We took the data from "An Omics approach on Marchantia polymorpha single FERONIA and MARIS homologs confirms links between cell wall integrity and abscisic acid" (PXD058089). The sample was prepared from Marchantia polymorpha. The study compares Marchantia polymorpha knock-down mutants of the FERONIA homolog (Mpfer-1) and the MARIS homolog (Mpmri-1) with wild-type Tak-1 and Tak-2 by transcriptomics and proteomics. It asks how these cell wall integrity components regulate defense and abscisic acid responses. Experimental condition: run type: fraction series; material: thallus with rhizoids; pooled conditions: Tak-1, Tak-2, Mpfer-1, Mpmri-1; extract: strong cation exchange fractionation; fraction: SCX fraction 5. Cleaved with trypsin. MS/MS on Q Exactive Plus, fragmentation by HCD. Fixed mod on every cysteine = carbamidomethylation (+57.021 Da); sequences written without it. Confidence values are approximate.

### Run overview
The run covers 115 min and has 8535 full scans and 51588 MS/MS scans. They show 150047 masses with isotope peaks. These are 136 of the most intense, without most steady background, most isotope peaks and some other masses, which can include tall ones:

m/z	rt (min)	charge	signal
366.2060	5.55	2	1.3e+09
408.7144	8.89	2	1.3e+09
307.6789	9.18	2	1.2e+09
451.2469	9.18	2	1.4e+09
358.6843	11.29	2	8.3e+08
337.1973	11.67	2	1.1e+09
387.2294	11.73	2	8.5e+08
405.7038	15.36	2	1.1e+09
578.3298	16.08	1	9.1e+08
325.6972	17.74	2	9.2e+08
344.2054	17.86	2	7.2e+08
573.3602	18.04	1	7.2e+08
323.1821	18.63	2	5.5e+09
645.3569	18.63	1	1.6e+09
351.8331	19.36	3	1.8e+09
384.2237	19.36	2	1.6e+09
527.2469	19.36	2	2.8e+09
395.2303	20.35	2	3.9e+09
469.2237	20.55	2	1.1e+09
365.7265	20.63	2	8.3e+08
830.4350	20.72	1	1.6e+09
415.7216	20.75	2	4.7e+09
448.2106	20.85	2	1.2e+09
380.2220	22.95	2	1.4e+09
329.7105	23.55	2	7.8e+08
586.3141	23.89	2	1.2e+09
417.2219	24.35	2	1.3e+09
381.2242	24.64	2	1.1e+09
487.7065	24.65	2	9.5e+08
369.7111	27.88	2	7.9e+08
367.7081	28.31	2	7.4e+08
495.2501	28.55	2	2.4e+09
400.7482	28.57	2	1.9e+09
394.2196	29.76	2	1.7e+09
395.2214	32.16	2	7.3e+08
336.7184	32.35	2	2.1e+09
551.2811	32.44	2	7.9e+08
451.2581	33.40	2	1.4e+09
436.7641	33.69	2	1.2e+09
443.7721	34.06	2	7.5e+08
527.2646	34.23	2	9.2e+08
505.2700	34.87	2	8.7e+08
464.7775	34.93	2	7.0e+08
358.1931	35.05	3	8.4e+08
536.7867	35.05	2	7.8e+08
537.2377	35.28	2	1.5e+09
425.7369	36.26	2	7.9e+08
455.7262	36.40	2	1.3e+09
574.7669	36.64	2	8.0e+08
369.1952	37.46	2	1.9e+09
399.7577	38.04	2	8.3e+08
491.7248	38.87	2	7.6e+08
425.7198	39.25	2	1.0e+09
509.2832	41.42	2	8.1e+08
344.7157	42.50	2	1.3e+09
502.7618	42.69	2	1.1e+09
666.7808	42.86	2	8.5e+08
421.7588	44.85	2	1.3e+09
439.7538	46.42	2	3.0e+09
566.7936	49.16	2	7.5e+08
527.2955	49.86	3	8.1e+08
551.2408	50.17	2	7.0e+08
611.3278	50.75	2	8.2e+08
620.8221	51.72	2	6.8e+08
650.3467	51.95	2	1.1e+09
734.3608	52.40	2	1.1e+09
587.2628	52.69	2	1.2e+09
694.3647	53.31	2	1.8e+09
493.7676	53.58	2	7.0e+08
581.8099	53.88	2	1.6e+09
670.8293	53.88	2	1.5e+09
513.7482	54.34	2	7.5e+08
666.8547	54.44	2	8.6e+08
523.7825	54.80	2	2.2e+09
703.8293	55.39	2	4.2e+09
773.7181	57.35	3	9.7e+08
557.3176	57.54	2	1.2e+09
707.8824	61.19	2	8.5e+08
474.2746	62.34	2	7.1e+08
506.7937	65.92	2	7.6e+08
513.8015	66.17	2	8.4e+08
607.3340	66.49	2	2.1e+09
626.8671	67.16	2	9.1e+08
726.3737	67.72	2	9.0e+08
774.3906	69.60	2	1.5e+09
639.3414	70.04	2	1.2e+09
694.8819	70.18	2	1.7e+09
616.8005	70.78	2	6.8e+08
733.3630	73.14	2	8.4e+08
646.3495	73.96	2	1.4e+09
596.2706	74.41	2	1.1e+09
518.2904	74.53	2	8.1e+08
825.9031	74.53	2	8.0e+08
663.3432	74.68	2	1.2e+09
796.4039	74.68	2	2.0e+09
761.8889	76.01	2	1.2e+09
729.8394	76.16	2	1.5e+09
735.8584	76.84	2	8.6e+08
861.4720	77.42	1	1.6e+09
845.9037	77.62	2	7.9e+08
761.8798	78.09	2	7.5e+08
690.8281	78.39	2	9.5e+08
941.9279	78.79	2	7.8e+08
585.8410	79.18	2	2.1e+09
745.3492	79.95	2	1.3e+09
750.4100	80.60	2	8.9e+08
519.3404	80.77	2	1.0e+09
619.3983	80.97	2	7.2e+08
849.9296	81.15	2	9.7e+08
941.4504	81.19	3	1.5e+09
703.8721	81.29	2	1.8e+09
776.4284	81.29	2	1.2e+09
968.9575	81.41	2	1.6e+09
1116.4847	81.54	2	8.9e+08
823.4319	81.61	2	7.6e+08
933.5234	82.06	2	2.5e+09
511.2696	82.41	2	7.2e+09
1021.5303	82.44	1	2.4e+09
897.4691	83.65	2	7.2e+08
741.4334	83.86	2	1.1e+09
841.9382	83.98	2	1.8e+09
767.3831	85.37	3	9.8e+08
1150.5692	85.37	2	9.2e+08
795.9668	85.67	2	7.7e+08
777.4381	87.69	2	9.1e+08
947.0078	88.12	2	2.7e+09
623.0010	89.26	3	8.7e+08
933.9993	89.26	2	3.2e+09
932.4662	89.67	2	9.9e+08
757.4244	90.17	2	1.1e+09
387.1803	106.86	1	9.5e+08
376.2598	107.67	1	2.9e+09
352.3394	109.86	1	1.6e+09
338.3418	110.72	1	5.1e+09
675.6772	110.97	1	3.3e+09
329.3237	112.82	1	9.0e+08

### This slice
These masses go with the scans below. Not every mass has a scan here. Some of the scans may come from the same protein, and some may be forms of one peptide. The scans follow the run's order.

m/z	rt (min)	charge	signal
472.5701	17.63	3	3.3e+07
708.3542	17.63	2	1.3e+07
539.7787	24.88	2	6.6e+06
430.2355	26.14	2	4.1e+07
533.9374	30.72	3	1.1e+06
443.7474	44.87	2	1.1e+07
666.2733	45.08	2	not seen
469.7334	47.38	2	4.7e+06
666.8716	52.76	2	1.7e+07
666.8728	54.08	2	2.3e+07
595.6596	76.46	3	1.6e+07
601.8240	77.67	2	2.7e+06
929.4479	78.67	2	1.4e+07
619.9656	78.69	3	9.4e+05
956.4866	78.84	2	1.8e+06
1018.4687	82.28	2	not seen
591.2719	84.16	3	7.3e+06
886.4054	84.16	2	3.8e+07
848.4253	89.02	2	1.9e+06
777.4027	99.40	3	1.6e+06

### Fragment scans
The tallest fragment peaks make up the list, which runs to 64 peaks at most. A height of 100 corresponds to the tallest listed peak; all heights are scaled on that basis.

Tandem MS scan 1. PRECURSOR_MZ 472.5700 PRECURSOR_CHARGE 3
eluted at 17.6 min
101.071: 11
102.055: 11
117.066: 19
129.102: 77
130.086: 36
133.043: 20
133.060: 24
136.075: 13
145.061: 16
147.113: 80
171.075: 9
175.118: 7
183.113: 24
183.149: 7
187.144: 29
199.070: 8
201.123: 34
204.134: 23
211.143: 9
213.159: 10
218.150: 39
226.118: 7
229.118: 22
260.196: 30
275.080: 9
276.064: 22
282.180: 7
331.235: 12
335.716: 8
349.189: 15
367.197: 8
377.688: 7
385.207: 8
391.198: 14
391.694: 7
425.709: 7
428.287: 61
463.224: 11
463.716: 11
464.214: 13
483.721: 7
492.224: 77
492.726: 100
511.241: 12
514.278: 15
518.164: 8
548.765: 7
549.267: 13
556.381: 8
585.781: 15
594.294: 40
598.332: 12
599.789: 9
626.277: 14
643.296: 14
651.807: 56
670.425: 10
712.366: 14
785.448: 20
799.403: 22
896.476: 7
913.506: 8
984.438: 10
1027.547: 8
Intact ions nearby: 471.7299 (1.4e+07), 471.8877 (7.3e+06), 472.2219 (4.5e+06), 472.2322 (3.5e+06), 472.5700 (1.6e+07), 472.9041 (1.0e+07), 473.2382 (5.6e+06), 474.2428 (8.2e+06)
Fragment ions: y1 +K at 147.113 | y2 +A at 218.150 | y3 +L at 331.235 | y4 +P at 428.287 | y5 +K at 556.381 | y6 +N at 670.425 | y6^2+ at 335.716 | y7 +D at 785.448 | y8 +Q at 913.506 | y9 +N at 1027.547 | y9^2+ at 514.278 | y10^2+ +C at 594.294 | y11^2+ +D at 651.807 | b2 +LD at 229.118 | y1-H2O at 129.102 | y1-NH3 at 130.086 | y8-NH3 at 896.476 | y10-NH3^2+ at 585.781 | y11-NH3^2+ at 643.296 | a2 at 201.123 | int(PLA) at 282.180 | int(DCNQ) at 518.164 | immonium Q at 101.071 | immonium C(cam) at 133.043
Peptide call: LDCNQDNKPLAK
P(correct): 99%
Other contenders: none found
Protein: Thioredoxin domain-containing protein (AXG93_723s1100, A0A176VBH9)

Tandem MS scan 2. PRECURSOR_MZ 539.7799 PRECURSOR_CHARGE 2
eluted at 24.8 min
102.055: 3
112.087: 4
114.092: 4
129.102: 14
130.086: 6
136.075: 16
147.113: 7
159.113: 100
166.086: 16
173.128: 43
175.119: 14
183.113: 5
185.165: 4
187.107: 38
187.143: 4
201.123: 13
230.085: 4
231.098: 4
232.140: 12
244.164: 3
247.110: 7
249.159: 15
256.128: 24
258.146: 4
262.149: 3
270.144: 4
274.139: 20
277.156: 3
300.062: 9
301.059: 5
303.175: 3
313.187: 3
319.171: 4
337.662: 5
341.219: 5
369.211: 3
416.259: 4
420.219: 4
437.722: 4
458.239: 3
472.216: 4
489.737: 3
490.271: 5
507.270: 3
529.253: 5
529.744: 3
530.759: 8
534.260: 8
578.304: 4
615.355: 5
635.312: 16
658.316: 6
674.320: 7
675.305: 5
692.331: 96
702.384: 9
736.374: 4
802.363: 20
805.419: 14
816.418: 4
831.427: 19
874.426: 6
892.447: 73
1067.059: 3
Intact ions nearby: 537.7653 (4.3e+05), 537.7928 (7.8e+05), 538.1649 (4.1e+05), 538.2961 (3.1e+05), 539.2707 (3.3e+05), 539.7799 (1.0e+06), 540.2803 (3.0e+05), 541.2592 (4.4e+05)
Fragment ions: y1 +R at 175.119 | y2 +S at 262.149 | y3 +G at 319.171 | y4 +T at 420.219 | y5 +N at 534.260 | y6 +T at 635.312 | y7 +G at 692.331 | y8 +I at 805.419 | y9 +S at 892.447 | b2 +SV at 187.107 | b3 +S at 274.139 | y7-H2O at 674.320 | y7-NH3 at 675.305 | y7-H2O^2+ at 337.662 | y9-H2O^2+ at 437.722 | b3-H2O at 256.128 | b4-H2O at 369.211 | a2 at 159.113 | int(SI-CO) at 173.128 | int(SI-H2O) at 183.113 | int(SI) at 201.123 | int(SIG) at 258.146 | immonium R-NH3 at 112.087
Peptide call: SVSIGTNTGSR
P(correct): 99%
Other contenders: none found
Protein: ABC transporter domain-containing protein (AXG93_473s1180, A0A176W2H0)

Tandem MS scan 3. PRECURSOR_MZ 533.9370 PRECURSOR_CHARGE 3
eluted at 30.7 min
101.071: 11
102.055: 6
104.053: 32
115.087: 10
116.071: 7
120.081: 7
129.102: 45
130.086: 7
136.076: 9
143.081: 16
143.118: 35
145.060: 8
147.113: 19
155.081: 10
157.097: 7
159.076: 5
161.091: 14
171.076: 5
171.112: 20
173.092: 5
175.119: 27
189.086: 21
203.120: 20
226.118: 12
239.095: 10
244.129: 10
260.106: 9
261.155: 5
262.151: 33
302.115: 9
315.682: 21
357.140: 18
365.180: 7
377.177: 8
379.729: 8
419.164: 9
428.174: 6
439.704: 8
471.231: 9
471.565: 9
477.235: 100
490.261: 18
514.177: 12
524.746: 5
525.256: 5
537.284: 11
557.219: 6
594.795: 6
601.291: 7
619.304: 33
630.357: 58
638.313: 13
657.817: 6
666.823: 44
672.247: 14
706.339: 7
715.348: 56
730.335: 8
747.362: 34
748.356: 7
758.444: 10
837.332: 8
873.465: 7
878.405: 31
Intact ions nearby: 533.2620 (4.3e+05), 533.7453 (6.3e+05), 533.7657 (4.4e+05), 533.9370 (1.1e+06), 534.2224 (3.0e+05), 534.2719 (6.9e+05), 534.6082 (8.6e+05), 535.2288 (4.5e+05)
Fragment ions: y1 +R at 175.119 | y6 at 630.357 | y6^2+ at 315.682 | y7 +K at 758.444 | y7^2+ at 379.729 | y10^2+ +AED at 537.284 | y11^2+ +D at 594.795 | y12^2+ +S at 638.313 | y13^2+ +G at 666.823 | y14^2+ +P at 715.348 | y14^3+ at 477.235 | b2 +VA at 171.112 | y13-H2O^2+ at 657.817 | y14-H2O^2+ at 706.339 | a2 at 143.118 | int(APG) at 226.118 | int(PGSD) at 357.140 | int(PGSDA) at 428.174 | int(PGSDAE) at 557.219 | immonium E at 102.055
Peptide call: VAPGSDAEDKPSSALR
P(correct): 99%
Other contenders: none found
Protein: non-specific serine/threonine protein kinase (AXG93_684s1440, A0A176W792)

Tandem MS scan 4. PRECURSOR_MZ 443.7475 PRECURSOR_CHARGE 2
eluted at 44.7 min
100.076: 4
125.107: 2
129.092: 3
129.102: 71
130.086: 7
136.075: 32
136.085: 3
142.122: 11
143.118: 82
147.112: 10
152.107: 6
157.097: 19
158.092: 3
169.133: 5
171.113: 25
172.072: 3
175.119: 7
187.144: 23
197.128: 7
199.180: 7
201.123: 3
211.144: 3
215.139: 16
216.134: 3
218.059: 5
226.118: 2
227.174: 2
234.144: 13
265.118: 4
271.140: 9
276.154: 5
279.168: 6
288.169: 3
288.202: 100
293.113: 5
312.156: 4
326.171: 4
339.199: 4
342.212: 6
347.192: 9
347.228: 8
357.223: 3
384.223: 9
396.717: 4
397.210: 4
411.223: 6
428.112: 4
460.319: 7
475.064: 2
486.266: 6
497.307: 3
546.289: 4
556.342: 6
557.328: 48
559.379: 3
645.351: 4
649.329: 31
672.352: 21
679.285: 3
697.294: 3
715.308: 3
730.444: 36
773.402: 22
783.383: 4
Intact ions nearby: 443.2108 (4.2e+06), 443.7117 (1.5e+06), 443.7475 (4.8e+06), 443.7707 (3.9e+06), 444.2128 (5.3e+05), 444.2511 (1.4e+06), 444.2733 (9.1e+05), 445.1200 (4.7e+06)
Fragment ions: y1 +K at 147.112 | y2 +E at 276.154 | y3 +A at 347.192 | y5 +PL at 557.328 | y5^2+ at 279.168 | y6 +D at 672.352 | y7 +T at 773.402 | b2 +LT at 215.139 | y1-H2O at 129.102 | y1-NH3 at 130.086 | b2-H2O at 197.128 | b3-H2O at 312.156 | a2 at 187.144 | int(DPL) at 326.171 | int(DPLA) at 397.210 | int(PLAE) at 411.223
Peptide call: LTDPLAEK
P(correct): 99%
Other contenders: none found
Protein: Eukaryotic translation initiation factor 3 subunit J (Mp_6g18380, A0AAF6BTD3)

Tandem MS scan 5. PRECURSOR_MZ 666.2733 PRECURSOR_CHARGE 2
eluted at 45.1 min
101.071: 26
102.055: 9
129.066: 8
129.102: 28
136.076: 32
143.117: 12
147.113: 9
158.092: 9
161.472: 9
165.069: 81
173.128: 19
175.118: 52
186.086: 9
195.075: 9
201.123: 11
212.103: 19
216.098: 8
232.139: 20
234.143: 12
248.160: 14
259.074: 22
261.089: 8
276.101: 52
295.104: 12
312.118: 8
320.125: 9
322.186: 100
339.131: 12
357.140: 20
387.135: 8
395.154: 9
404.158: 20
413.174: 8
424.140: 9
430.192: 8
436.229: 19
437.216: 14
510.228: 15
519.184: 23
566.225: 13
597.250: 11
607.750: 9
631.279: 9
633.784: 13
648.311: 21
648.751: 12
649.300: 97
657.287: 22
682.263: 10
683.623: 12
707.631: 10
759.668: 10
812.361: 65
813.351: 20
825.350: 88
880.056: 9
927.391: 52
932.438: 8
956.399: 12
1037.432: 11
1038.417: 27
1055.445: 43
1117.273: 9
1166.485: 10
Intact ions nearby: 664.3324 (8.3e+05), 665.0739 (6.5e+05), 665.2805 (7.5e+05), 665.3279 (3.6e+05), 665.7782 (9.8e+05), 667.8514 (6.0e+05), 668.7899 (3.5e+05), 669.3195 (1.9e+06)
Fragment ions: none
Peptide call: unidentified

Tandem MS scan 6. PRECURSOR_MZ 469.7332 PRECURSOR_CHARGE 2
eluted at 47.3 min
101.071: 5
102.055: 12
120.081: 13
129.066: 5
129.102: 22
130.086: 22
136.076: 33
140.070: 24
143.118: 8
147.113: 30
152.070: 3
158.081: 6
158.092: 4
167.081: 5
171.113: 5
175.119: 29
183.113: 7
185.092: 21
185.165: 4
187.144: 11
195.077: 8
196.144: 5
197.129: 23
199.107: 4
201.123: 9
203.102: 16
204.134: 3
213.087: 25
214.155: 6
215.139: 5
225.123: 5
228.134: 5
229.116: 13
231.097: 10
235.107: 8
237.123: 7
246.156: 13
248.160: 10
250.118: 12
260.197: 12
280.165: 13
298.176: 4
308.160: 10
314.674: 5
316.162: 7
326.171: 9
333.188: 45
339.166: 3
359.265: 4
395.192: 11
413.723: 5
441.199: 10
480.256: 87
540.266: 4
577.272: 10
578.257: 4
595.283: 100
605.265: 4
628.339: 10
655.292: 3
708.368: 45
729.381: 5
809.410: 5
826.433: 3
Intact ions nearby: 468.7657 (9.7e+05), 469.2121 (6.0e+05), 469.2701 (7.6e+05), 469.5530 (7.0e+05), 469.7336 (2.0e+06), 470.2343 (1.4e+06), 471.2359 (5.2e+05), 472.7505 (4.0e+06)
Fragment ions: y1 +R at 175.119 | y2 +A at 246.156 | y3 +S at 333.188 | y4 +F at 480.256 | y5 +D at 595.283 | y6 +L at 708.368 | y7 +T at 809.410 | b2 +ET at 231.097 | y1-NH3 at 158.092 | y3-NH3 at 316.162 | y5-H2O at 577.272 | y5-NH3 at 578.257 | b2-H2O at 213.087 | b3-H2O at 326.171 | b4-H2O at 441.199 | a1 at 102.055 | a2 at 203.102 | int(TL-CO) at 187.144 | int(TL-H2O) at 197.129 | int(LD-CO) at 201.123 | int(TL) at 215.139 | int(LD) at 229.116 | int(FS) at 235.107 | immonium F at 120.081
Peptide call: ETLDFSAR
P(correct): 99%
Other contenders: none found
Protein: ABC transporter domain-containing protein (AXG93_473s1180, A0A176W2H0)

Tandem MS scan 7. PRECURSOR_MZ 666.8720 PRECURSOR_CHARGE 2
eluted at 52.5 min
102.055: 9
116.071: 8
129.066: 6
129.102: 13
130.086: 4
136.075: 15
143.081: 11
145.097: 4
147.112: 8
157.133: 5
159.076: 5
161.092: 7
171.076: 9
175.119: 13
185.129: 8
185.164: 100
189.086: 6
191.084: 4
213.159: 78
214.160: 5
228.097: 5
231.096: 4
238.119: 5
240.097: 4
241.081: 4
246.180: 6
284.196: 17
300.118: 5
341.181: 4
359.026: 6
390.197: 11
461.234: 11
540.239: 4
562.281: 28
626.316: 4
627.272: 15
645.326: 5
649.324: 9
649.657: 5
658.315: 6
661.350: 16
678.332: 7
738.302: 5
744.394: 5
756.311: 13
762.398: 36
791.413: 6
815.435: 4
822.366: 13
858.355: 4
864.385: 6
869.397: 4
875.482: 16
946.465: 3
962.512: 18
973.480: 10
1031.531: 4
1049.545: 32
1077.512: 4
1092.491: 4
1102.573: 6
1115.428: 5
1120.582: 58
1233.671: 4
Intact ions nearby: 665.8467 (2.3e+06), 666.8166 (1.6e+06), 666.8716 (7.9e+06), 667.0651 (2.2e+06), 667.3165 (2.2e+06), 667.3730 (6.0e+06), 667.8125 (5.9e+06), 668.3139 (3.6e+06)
Fragment ions: y1 +K at 147.112 | y3 +NE at 390.197 | y4 +A at 461.234 | y5 +T at 562.281 | y6 +V at 661.350 | y7 +T at 762.398 | y8 +L at 875.482 | y9 +S at 962.512 | y10 +S at 1049.545 | y11 +A at 1120.582 | y12 +L at 1233.671 | b2 +VL at 213.159 | b3 +A at 284.196 | y1-H2O at 129.102 | y1-NH3 at 130.086 | y7-H2O at 744.394 | y10-H2O at 1031.531 | y11-H2O at 1102.573 | a2 at 185.164 | int(LA-CO) at 157.133 | int(AS) at 159.076 | int(LA) at 185.129 | immonium E at 102.055
Peptide call: VLASSLTVTANEK
P(correct): 99%
Other contenders: none found
Protein: Eukaryotic translation initiation factor 3 subunit J (Mp_6g18380, A0AAF6BTD3)

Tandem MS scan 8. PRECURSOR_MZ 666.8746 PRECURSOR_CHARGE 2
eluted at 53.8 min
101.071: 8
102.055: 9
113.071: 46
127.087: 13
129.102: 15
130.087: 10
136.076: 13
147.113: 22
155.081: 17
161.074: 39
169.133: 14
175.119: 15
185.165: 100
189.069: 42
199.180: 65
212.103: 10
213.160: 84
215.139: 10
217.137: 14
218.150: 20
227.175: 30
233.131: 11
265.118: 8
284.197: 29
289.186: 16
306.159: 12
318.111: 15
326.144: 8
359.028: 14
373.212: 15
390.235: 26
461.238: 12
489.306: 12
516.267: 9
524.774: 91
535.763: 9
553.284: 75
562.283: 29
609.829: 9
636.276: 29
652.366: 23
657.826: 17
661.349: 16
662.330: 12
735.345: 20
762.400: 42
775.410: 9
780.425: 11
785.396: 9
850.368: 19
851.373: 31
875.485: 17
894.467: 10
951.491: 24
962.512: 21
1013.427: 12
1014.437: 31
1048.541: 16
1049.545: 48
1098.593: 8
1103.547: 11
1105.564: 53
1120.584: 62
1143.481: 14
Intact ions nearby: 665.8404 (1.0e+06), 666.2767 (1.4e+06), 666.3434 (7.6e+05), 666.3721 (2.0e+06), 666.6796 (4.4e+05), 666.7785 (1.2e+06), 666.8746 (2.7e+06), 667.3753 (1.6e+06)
Same precursor as scan 7. Shared peaks include that scan's y4, y5, y6, y7, y8, y9, y10 and y11.
Fragment ions: y1 +K at 147.113 | y4 +ANE at 461.238 | y5 +T at 562.283 | y6 +V at 661.349 | y7 +T at 762.400 | y8 +L at 875.485 | y9 +S at 962.512 | y10 +S at 1049.545 | y11 +A at 1120.584 | b2 +VL at 213.160 | b3 +A at 284.197 | y1-H2O at 129.102 | y1-NH3 at 130.087 | y10-H2O^2+ at 516.267 | y11-NH3 at 1103.547 | a2 at 185.165 | immonium E at 102.055
Peptide call: VLASSLTVTANEK
P(correct): 99%
Other contenders: none found
Protein: Eukaryotic translation initiation factor 3 subunit J (Mp_6g18380, A0AAF6BTD3)
Apparently also in the isolation window: ILGPGNQYVTAAK (2+, m/z 666.37): y2 at 218.150 | b2 at 227.175 | y3 at 289.186 | y4 at 390.235 | y5 at 489.306 | y6 at 652.366 | y7 at 780.425 | y8 at 894.467 | y9 at 951.491 | y10 at 1048.541 | y11 at 1105.564

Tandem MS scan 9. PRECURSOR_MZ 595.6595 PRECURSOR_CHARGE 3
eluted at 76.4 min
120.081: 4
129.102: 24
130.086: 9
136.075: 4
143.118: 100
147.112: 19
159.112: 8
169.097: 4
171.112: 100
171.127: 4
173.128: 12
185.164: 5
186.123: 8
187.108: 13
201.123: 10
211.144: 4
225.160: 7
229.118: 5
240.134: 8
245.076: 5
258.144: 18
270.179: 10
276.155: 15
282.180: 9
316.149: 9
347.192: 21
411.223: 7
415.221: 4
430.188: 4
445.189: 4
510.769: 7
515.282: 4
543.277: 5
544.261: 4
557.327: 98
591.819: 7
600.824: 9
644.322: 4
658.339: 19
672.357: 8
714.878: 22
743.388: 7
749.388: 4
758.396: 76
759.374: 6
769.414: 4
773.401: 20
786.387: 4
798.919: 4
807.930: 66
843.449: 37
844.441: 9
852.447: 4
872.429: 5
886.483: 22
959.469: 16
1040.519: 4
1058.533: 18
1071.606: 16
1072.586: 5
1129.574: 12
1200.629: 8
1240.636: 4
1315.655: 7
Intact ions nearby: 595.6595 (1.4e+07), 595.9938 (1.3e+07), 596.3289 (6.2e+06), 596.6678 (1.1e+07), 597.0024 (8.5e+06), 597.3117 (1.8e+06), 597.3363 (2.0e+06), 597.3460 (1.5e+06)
Compared with scan 4, the neutral mass is about 898.48 Da heavier. Recurring here: that scan's y1, y2, y3, y5, y6 and y7.
Fragment ions: y1 +K at 147.112 | y2 +E at 276.155 | y3 +A at 347.192 | y5 +PL at 557.327 | y6 +D at 672.357 | y7 +T at 773.401 | y8 +L at 886.483 | y10 +GK at 1071.606 | y11^2+ +E at 600.824 | y12^2+ +D at 658.339 | y13^2+ +L at 714.878 | y14^2+ +S at 758.396 | y15^2+ +V at 807.930 | y16^2+ +A at 843.449 | b2 +VA at 171.112 | b3 +V at 270.179 | y1-H2O at 129.102 | y1-NH3 at 130.086 | y2-H2O at 258.144 | y11-H2O^2+ at 591.819 | y14-H2O^2+ at 749.388 | y15-H2O^2+ at 798.919 | a2 at 143.118 | int(VS-CO) at 159.112 | int(VS-H2O) at 169.097 | int(SL-CO) at 173.128 | int(GK) at 186.123 | int(VS) at 187.108 | int(SL) at 201.123 | int(PL) at 211.144 | int(LD) at 229.118 | int(DE) at 245.076 | int(PLA) at 282.180 | int(SLD) at 316.149 | int(PLAE) at 411.223 | int(SLDE) at 445.189
Peptide call: VAVSLDEGKLTDPLAEK
P(correct): 99%
Other contenders: none found
Protein: Eukaryotic translation initiation factor 3 subunit J (Mp_6g18380, A0AAF6BTD3)

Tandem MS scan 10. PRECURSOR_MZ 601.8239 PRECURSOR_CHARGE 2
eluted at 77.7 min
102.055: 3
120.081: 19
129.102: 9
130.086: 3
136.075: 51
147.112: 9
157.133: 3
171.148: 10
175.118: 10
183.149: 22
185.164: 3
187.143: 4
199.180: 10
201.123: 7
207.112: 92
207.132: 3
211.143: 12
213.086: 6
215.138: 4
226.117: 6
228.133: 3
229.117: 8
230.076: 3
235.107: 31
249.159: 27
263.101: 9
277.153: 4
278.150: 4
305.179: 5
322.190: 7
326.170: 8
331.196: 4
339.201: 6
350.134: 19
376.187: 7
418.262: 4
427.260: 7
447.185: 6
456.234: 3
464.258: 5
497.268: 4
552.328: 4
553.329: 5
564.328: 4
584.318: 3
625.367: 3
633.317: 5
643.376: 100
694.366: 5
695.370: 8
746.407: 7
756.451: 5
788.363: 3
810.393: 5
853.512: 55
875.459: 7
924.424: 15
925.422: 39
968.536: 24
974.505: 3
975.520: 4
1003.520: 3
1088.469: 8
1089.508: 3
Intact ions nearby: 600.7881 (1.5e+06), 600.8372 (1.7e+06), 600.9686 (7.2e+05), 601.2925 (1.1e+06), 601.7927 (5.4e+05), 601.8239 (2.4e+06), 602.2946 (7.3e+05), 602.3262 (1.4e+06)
Fragment ions: y1 +K at 147.112 | y3 +SA at 305.179 | y4 +L at 418.262 | y6 +PQ at 643.376 | y6^2+ at 322.190 | y7 +I at 756.451 | y8 +P at 853.512 | y8^2+ at 427.260 | y9 +D at 968.536 | b2 +SF at 235.107 | b3 +D at 350.134 | b4 +P at 447.185 | y1-H2O at 129.102 | y1-NH3 at 130.086 | y2-NH3 at 201.123 | y6-H2O at 625.367 | a2 at 207.112 | int(PI-CO) at 183.149 | int(PI) at 211.143 | int(DP) at 213.086 | int(PQ) at 226.117 | int(FD) at 263.101 | int(DPI) at 326.170 | int(IPQ) at 339.201 | int(PQLSA) at 497.268 | immonium F at 120.081
Peptide call: SFDPIPQLSAK
P(correct): 99%
Other contenders: none found
Protein: Uncharacterized protein (AXG93_625s1100, A0A176VDY4)

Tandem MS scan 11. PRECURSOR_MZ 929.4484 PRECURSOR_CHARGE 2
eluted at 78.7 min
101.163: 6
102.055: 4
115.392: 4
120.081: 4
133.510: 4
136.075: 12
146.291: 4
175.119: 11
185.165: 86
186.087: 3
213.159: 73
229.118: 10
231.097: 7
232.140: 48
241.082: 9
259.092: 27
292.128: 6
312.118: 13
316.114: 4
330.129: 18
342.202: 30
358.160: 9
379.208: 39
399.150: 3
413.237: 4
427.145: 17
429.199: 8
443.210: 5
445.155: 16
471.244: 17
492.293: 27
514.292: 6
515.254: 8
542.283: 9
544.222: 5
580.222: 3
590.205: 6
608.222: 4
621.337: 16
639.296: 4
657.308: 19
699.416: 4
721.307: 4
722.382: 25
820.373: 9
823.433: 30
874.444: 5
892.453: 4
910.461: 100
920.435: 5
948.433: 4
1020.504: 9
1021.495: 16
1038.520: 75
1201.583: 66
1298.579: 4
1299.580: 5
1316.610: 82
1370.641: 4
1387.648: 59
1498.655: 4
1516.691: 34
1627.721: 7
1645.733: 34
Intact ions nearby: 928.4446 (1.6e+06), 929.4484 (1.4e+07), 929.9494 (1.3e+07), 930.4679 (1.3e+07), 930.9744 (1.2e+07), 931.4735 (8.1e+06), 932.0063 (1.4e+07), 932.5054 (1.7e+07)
Fragment ions: y1 +R at 175.119 | y2 +G at 232.140 | y3 +F at 379.208 | y4 +L at 492.293 | y5 +E at 621.337 | y6 +T at 722.382 | y7 +T at 823.433 | y8 +S at 910.461 | y9 +Q at 1038.520 | y10 +Y at 1201.583 | y11 +D at 1316.610 | y12 +A at 1387.648 | y13 +E at 1516.691 | y14 +E at 1645.733 | b2 +LV at 213.159 | b3 +E at 342.202 | b4 +E at 471.244 | b5 +A at 542.283 | b6 +D at 657.308 | b7 +Y at 820.373 | b8 +Q at 948.433 | y8-H2O at 892.453 | y9-H2O at 1020.504 | y9-NH3 at 1021.495 | y11-NH3 at 1299.580 | y14-H2O at 1627.721 | b6-H2O at 639.296 | a2 at 185.165 | p-H2O^2+ at 920.435 | int(VE) at 229.118 | int(TE) at 231.097 | int(EE-H2O) at 241.082 | int(EE) at 259.092 | int(YQ) at 292.128 | int(EEA-H2O) at 312.118 | int(EAD) at 316.114 | int(EEA) at 330.129 | int(VEE) at 358.160 | int(VEEA) at 429.199 | int(EEAD) at 445.155 | immonium E at 102.055 | immonium F at 120.081 | immonium Y at 136.075
Peptide call: LVEEADYQSTTELFGR
P(correct): 99%
Other contenders: none found
Protein: Eukaryotic translation initiation factor 3 subunit J (Mp_6g18380, A0AAF6BTD3)

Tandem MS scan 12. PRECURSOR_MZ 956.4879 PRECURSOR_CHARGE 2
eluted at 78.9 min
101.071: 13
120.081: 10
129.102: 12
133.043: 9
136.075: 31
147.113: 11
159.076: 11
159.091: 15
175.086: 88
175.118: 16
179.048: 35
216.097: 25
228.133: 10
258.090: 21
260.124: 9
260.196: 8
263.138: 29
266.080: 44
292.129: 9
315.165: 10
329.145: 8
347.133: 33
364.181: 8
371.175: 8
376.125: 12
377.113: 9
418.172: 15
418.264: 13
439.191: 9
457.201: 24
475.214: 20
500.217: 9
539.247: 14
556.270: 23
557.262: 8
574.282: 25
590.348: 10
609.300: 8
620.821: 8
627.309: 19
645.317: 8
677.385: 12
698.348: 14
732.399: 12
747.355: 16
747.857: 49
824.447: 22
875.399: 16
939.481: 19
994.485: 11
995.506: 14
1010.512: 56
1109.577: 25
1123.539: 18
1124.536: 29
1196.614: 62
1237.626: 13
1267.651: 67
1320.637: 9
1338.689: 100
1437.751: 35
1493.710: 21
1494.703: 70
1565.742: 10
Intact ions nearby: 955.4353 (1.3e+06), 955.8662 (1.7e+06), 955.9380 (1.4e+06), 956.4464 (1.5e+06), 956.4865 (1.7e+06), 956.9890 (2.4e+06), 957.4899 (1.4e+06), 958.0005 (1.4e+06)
Fragment ions: y1 +K at 147.113 | y2 +L at 260.196 | y4 +GT at 418.264 | y6 +TA at 590.348 | y7 +S at 677.385 | y8 +F at 824.447 | y9 +D at 939.481 | y10 +A at 1010.512 | y11 +V at 1109.577 | y12 +S at 1196.614 | y13 +A at 1267.651 | y14 +A at 1338.689 | y15 +V at 1437.751 | b2 +TG at 159.076 | b3 +T at 260.124 | b5 +SQ at 475.214 | b6 +V at 574.282 | b7 +A at 645.317 | b16 at 1494.703 | y1-H2O at 129.102 | b4-H2O at 329.145 | b5-H2O at 457.201 | b6-H2O at 556.270 | b7-H2O at 627.309 | b8-H2O at 698.348 | int(SQ) at 216.097 | int(QV) at 228.133 | int(SQV) at 315.165 | immonium Q at 101.071 | immonium F at 120.081
Peptide call: TGTSQVAASVADFSTAGTLK
P(correct): 99%
Other contenders: none found
Protein: Metal-dependent protein hydrolase (Mp_1g19390, A0AAF6ARW0)

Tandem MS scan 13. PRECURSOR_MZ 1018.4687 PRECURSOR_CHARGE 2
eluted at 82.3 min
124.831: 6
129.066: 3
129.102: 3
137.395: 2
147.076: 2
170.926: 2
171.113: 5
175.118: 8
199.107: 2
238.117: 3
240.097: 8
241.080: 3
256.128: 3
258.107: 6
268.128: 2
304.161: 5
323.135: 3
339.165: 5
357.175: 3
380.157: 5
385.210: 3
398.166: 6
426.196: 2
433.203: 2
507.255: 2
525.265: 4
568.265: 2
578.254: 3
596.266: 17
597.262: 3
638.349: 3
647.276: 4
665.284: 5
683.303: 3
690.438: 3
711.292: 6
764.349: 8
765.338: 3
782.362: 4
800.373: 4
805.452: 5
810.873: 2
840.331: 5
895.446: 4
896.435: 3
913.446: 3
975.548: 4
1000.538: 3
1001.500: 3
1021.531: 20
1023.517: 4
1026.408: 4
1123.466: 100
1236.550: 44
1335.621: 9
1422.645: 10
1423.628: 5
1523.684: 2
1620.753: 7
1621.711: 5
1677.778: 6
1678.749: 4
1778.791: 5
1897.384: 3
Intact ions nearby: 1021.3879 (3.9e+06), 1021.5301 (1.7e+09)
Fragment ions: y1 +R at 175.118 | y2 +E at 304.161 | y3 +E at 433.203 | y4 +Y at 596.266 | y5 +D at 711.292 | y6 +E at 840.331 | y7 +W at 1026.408 | y8 +P at 1123.466 | y9 +L at 1236.550 | y10 +V at 1335.621 | y11 +S at 1422.645 | y12 +T at 1523.684 | y13 +P at 1620.753 | y13^2+ at 810.873 | y14 +G at 1677.778 | y15 +T at 1778.791 | b2 +EQ at 258.107 | b8 at 800.373 | b9 +L at 913.446 | y4-H2O at 578.254 | b2-H2O at 240.097 | b2-NH3 at 241.080 | b4-H2O at 398.166 | b7-H2O at 683.303 | b8-H2O at 782.362 | b9-H2O at 895.446 | b9-NH3 at 896.435 | b13-NH3 at 1423.628 | int(PT-CO) at 171.113 | int(PT) at 199.107 | int(TGP-H2O) at 238.117 | int(TGP) at 256.128 | int(TGPT) at 357.175 | int(PTSV) at 385.210
Peptide call: EQTGPTSVLPWEDYEER
P(correct): 99%
Other contenders: none found
Protein: Uncharacterized protein (AXG93_625s1100, A0A176VDY4)

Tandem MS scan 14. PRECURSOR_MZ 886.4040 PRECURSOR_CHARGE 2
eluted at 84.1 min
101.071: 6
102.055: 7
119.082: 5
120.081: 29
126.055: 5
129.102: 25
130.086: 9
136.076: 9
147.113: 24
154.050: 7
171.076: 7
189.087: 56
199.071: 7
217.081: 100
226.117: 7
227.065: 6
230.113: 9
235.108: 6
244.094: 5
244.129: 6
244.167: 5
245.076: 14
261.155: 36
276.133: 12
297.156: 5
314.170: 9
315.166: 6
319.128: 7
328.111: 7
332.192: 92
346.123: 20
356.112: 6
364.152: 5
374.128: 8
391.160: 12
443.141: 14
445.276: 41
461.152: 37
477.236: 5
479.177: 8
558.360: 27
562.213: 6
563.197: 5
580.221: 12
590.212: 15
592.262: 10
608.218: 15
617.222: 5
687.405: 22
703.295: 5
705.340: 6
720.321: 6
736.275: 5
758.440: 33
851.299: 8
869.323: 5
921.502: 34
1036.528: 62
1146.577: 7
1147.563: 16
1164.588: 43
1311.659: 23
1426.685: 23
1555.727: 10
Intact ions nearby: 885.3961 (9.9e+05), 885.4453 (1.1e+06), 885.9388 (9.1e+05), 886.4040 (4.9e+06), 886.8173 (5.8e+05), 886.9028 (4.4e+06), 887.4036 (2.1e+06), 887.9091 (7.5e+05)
Fragment ions: y1 +K at 147.113 | y2 +N at 261.155 | y3 +A at 332.192 | y4 +I at 445.276 | y5 +L at 558.360 | y6 +E at 687.405 | y7 +A at 758.440 | y8 +Y at 921.502 | y9 +D at 1036.528 | y10 +Q at 1164.588 | y11 +F at 1311.659 | y12 +D at 1426.685 | y13 +E at 1555.727 | b2 +SE at 217.081 | b3 +E at 346.123 | b4 +D at 461.152 | b5 +F at 608.218 | b6 +Q at 736.275 | b7 +D at 851.299 | y1-H2O at 129.102 | y1-NH3 at 130.086 | y2-NH3 at 244.129 | y3-NH3 at 315.166 | y10-H2O at 1146.577 | y10-NH3 at 1147.563 | b2-H2O at 199.071 | b3-H2O at 328.111 | b4-H2O at 443.141 | b5-H2O at 590.212 | a2 at 189.087 | a5 at 580.221 | int(ED-H2O) at 227.065 | int(YA) at 235.108 | int(QD) at 244.094 | int(ED) at 245.076 | int(FQ) at 276.133 | int(AEL) at 314.170 | int(YAE) at 364.152 | int(DFQ) at 391.160 | int(YAEL) at 477.236 | int(DYAE) at 479.177 | immonium Q at 101.071 | immonium E at 102.055 | immonium F at 120.081 | immonium Y at 136.076
Peptide call: SEEDFQDYAELIANK
P(correct): 99%
Other contenders: none found
Protein: Eukaryotic translation initiation factor 3 subunit J (Mp_6g18380, A0AAF6BTD3)

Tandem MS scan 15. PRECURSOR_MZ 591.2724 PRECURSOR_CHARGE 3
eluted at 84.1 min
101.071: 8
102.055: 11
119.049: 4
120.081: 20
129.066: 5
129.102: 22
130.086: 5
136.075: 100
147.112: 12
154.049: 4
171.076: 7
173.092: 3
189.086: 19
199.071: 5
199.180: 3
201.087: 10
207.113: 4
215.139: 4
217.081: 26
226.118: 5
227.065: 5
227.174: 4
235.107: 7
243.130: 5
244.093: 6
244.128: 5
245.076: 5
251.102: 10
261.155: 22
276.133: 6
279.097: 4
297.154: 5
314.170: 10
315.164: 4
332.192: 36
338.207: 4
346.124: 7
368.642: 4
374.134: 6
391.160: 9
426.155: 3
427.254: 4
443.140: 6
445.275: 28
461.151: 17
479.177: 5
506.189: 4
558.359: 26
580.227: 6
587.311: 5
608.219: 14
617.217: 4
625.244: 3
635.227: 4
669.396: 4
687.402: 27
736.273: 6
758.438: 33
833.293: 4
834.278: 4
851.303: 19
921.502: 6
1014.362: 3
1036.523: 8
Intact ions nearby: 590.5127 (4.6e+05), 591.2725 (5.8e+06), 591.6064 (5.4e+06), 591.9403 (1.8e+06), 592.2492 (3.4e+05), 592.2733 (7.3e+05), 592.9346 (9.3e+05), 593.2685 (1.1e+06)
The same neutral mass as scan 14, in a different charge state and at about the same time. Shared peaks include scan 14's y2, y3, y4, y5, y6, y7, y8 and y9.
Fragment ions: y1 +K at 147.112 | y2 +N at 261.155 | y3 +A at 332.192 | y4 +I at 445.275 | y5 +L at 558.359 | y6 +E at 687.402 | y7 +A at 758.438 | y8 +Y at 921.502 | y9 +D at 1036.523 | b2 +SE at 217.081 | b3 +E at 346.124 | b4 +D at 461.151 | b5 +F at 608.219 | b6 +Q at 736.273 | b7 +D at 851.303 | b8 +Y at 1014.362 | y1-H2O at 129.102 | y1-NH3 at 130.086 | y2-NH3 at 244.128 | y3-NH3 at 315.164 | y6-H2O at 669.396 | b2-H2O at 199.071 | b4-H2O at 443.140 | b7-H2O at 833.293 | b7-NH3 at 834.278 | a2 at 189.086 | a5 at 580.227 | int(AE-CO) at 173.092 | int(LI-CO) at 199.180 | int(AE) at 201.087 | int(YA-CO) at 207.113 | int(ED-H2O) at 227.065 | int(LI) at 227.174 | int(YA) at 235.107 | int(QD) at 244.093 | int(ED) at 245.076 | int(DY-CO) at 251.102 | int(FQ) at 276.133 | int(DY) at 279.097 | int(AEL) at 314.170 | int(DFQ) at 391.160 | int(AELI) at 427.254 | int(DYAE) at 479.177 | int(DFQD) at 506.189 | immonium Q at 101.071 | immonium E at 102.055 | immonium F at 120.081 | immonium Y at 136.075
Peptide call: SEEDFQDYAELIANK
P(correct): 99%
Other contenders: none found
Protein: Eukaryotic translation initiation factor 3 subunit J (Mp_6g18380, A0AAF6BTD3)

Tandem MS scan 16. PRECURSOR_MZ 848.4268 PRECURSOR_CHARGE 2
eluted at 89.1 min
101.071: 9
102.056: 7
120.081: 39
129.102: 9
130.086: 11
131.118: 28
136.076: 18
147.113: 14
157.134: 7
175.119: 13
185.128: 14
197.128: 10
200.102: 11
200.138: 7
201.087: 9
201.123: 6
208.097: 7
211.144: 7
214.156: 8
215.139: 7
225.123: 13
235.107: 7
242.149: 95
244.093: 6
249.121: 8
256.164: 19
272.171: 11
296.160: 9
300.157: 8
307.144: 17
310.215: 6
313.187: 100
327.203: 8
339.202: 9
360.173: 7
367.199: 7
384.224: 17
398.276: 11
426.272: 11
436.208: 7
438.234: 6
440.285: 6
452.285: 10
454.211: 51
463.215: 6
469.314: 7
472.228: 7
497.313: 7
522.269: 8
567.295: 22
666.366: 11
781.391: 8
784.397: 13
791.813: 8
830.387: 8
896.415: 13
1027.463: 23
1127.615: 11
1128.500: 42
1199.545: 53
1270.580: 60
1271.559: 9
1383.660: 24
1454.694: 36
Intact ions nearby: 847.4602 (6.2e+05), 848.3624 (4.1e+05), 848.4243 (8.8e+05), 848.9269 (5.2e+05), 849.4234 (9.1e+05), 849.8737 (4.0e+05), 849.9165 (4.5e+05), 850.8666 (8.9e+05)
Fragment ions: y1 +K at 147.113 | y2 +C at 307.144 | y3 +F at 454.211 | y4 +I at 567.295 | y5 +V at 666.366 | y6 +D at 781.391 | y7 +D at 896.415 | y8 +M at 1027.463 | y9 +T at 1128.500 | y10 +A at 1199.545 | y11 +A at 1270.580 | y12 +L at 1383.660 | y13 +A at 1454.694 | b2 +LQ at 242.149 | b3 +A at 313.187 | b4 +L at 426.272 | b5 +A at 497.313 | y1-H2O at 129.102 | y1-NH3 at 130.086 | b2-NH3 at 225.123 | b3-NH3 at 296.160 | a2 at 214.156 | a4 at 398.276 | a5 at 469.314 | int(AL-CO) at 157.134 | int(AL) at 185.128 | int(QA) at 200.102 | int(ALA) at 256.164 | int(ALAA) at 327.203 | int(QALA) at 384.224 | immonium Q at 101.071 | immonium F at 120.081
Peptide call: LQALAATMDDVIFCK
P(correct): 99%
Other contenders: none found
Protein: Thioredoxin domain-containing protein (AXG93_723s1100, A0A176VBH9)

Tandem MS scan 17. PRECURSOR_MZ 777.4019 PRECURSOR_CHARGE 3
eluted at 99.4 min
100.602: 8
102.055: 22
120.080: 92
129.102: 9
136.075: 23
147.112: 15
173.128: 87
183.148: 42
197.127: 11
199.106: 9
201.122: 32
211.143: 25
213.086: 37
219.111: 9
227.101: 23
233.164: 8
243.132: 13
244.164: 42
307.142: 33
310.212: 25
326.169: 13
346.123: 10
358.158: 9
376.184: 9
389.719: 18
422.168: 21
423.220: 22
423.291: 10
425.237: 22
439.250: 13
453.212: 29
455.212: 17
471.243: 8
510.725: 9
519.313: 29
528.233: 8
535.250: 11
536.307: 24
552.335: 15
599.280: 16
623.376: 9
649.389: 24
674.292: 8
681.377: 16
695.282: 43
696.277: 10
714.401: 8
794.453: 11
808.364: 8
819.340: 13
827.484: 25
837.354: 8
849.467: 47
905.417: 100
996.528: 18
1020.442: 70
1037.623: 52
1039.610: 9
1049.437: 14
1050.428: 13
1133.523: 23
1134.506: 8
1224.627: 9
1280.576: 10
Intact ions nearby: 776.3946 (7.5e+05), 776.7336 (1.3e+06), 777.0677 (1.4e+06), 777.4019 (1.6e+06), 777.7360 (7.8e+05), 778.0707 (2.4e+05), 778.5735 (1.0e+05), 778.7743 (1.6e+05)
Fragment ions: y1 +K at 147.112 | y2 +C at 307.142 | y3 +D at 422.168 | y4 +I at 535.250 | y5 +C at 695.282 | y6 +I at 808.364 | y7 +P at 905.417 | y7^2+ at 453.212 | y8 +D at 1020.442 | y8^2+ at 510.725 | y9 +I at 1133.523 | b2 +SI at 201.122 | y1-H2O at 129.102 | a2 at 173.128 | int(IP-CO) at 183.148 | int(PV) at 197.127 | int(PE-CO) at 199.106 | int(IP) at 211.143 | int(DP) at 213.086 | int(AF) at 219.111 | int(PE) at 227.101 | int(LE) at 243.132 | int(PVL) at 310.212 | int(EPV) at 326.169 | int(FID) at 376.184 | int(PEPV) at 423.220 | int(PVLL) at 423.291 | int(EPVL) at 439.250 | int(PEPVL) at 536.307 | int(PVLLE) at 552.335 | int(PICID) at 599.280 | int(PVLLEA) at 623.376 | int(PEPVLL) at 649.389 | immonium E at 102.055 | immonium F at 120.080
Peptide call: SIPEPVLLEAFIDPICIDCK with an M+1 precursor
P(correct): 99%
Other contenders: none found
Protein: Thioredoxin-like fold domain-containing protein (AXG93_4461s1480, A0A176WPY7)

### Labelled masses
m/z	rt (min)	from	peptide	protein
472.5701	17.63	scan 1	LDCNQDNKPLAK	Thioredoxin domain-containing protein (A0A176VBH9)
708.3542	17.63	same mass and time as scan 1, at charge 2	LDCNQDNKPLAK	Thioredoxin domain-containing protein (A0A176VBH9)
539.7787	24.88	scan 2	SVSIGTNTGSR	ABC transporter domain-containing protein (A0A176W2H0)
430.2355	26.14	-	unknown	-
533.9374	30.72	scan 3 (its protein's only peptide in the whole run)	VAPGSDAEDKPSSALR	non-specific serine/threonine protein kinase (A0A176W792) (rests on one peptide)
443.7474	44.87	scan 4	LTDPLAEK	Eukaryotic translation initiation factor 3 subunit J (A0AAF6BTD3)
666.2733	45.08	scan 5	unknown	-
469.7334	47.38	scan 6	ETLDFSAR	ABC transporter domain-containing protein (A0A176W2H0)
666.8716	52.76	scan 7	VLASSLTVTANEK	Eukaryotic translation initiation factor 3 subunit J (A0AAF6BTD3)
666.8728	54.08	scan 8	VLASSLTVTANEK	Eukaryotic translation initiation factor 3 subunit J (A0AAF6BTD3)
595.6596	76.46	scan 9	VAVSLDEGKLTDPLAEK	Eukaryotic translation initiation factor 3 subunit J (A0AAF6BTD3)
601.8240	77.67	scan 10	SFDPIPQLSAK	Uncharacterized protein (A0A176VDY4)
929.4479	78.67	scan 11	LVEEADYQSTTELFGR	Eukaryotic translation initiation factor 3 subunit J (A0AAF6BTD3)
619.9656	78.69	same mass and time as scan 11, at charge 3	LVEEADYQSTTELFGR	Eukaryotic translation initiation factor 3 subunit J (A0AAF6BTD3)
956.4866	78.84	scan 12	TGTSQVAASVADFSTAGTLK	Metal-dependent protein hydrolase (A0AAF6ARW0)
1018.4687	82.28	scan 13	EQTGPTSVLPWEDYEER	Uncharacterized protein (A0A176VDY4)
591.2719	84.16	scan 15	SEEDFQDYAELIANK	Eukaryotic translation initiation factor 3 subunit J (A0AAF6BTD3)
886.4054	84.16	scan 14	SEEDFQDYAELIANK	Eukaryotic translation initiation factor 3 subunit J (A0AAF6BTD3)
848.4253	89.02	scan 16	LQALAATMDDVIFCK	Thioredoxin domain-containing protein (A0A176VBH9)
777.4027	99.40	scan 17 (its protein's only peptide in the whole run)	SIPEPVLLEAFIDPICIDCK with an M+1 precursor	Thioredoxin-like fold domain-containing protein (A0A176WPY7) (rests on one peptide)

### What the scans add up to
- Scans 1 and 16: 2 peptides of Thioredoxin domain-containing protein (AXG93_723s1100, A0A176VBH9). These scans cover residues 138-164 of its 235 residues.
- Scans 2 and 6: 2 peptides of ABC transporter domain-containing protein (AXG93_473s1180, A0A176W2H0). These scans cover residues 20-30 and 273-280 of its 1517 residues.
- Scans 4, 7, 8, 9, 11, 14 and 15: 5 peptides of Eukaryotic translation initiation factor 3 subunit J (Mp_6g18380, A0AAF6BTD3). These scans cover residues 67-83, 89-104, 119-133 and 165-177 of its 221 residues.
- Scans 10 and 13: 2 peptides of Uncharacterized protein (AXG93_625s1100, A0A176VDY4). These scans cover residues 240-267 of its 610 residues.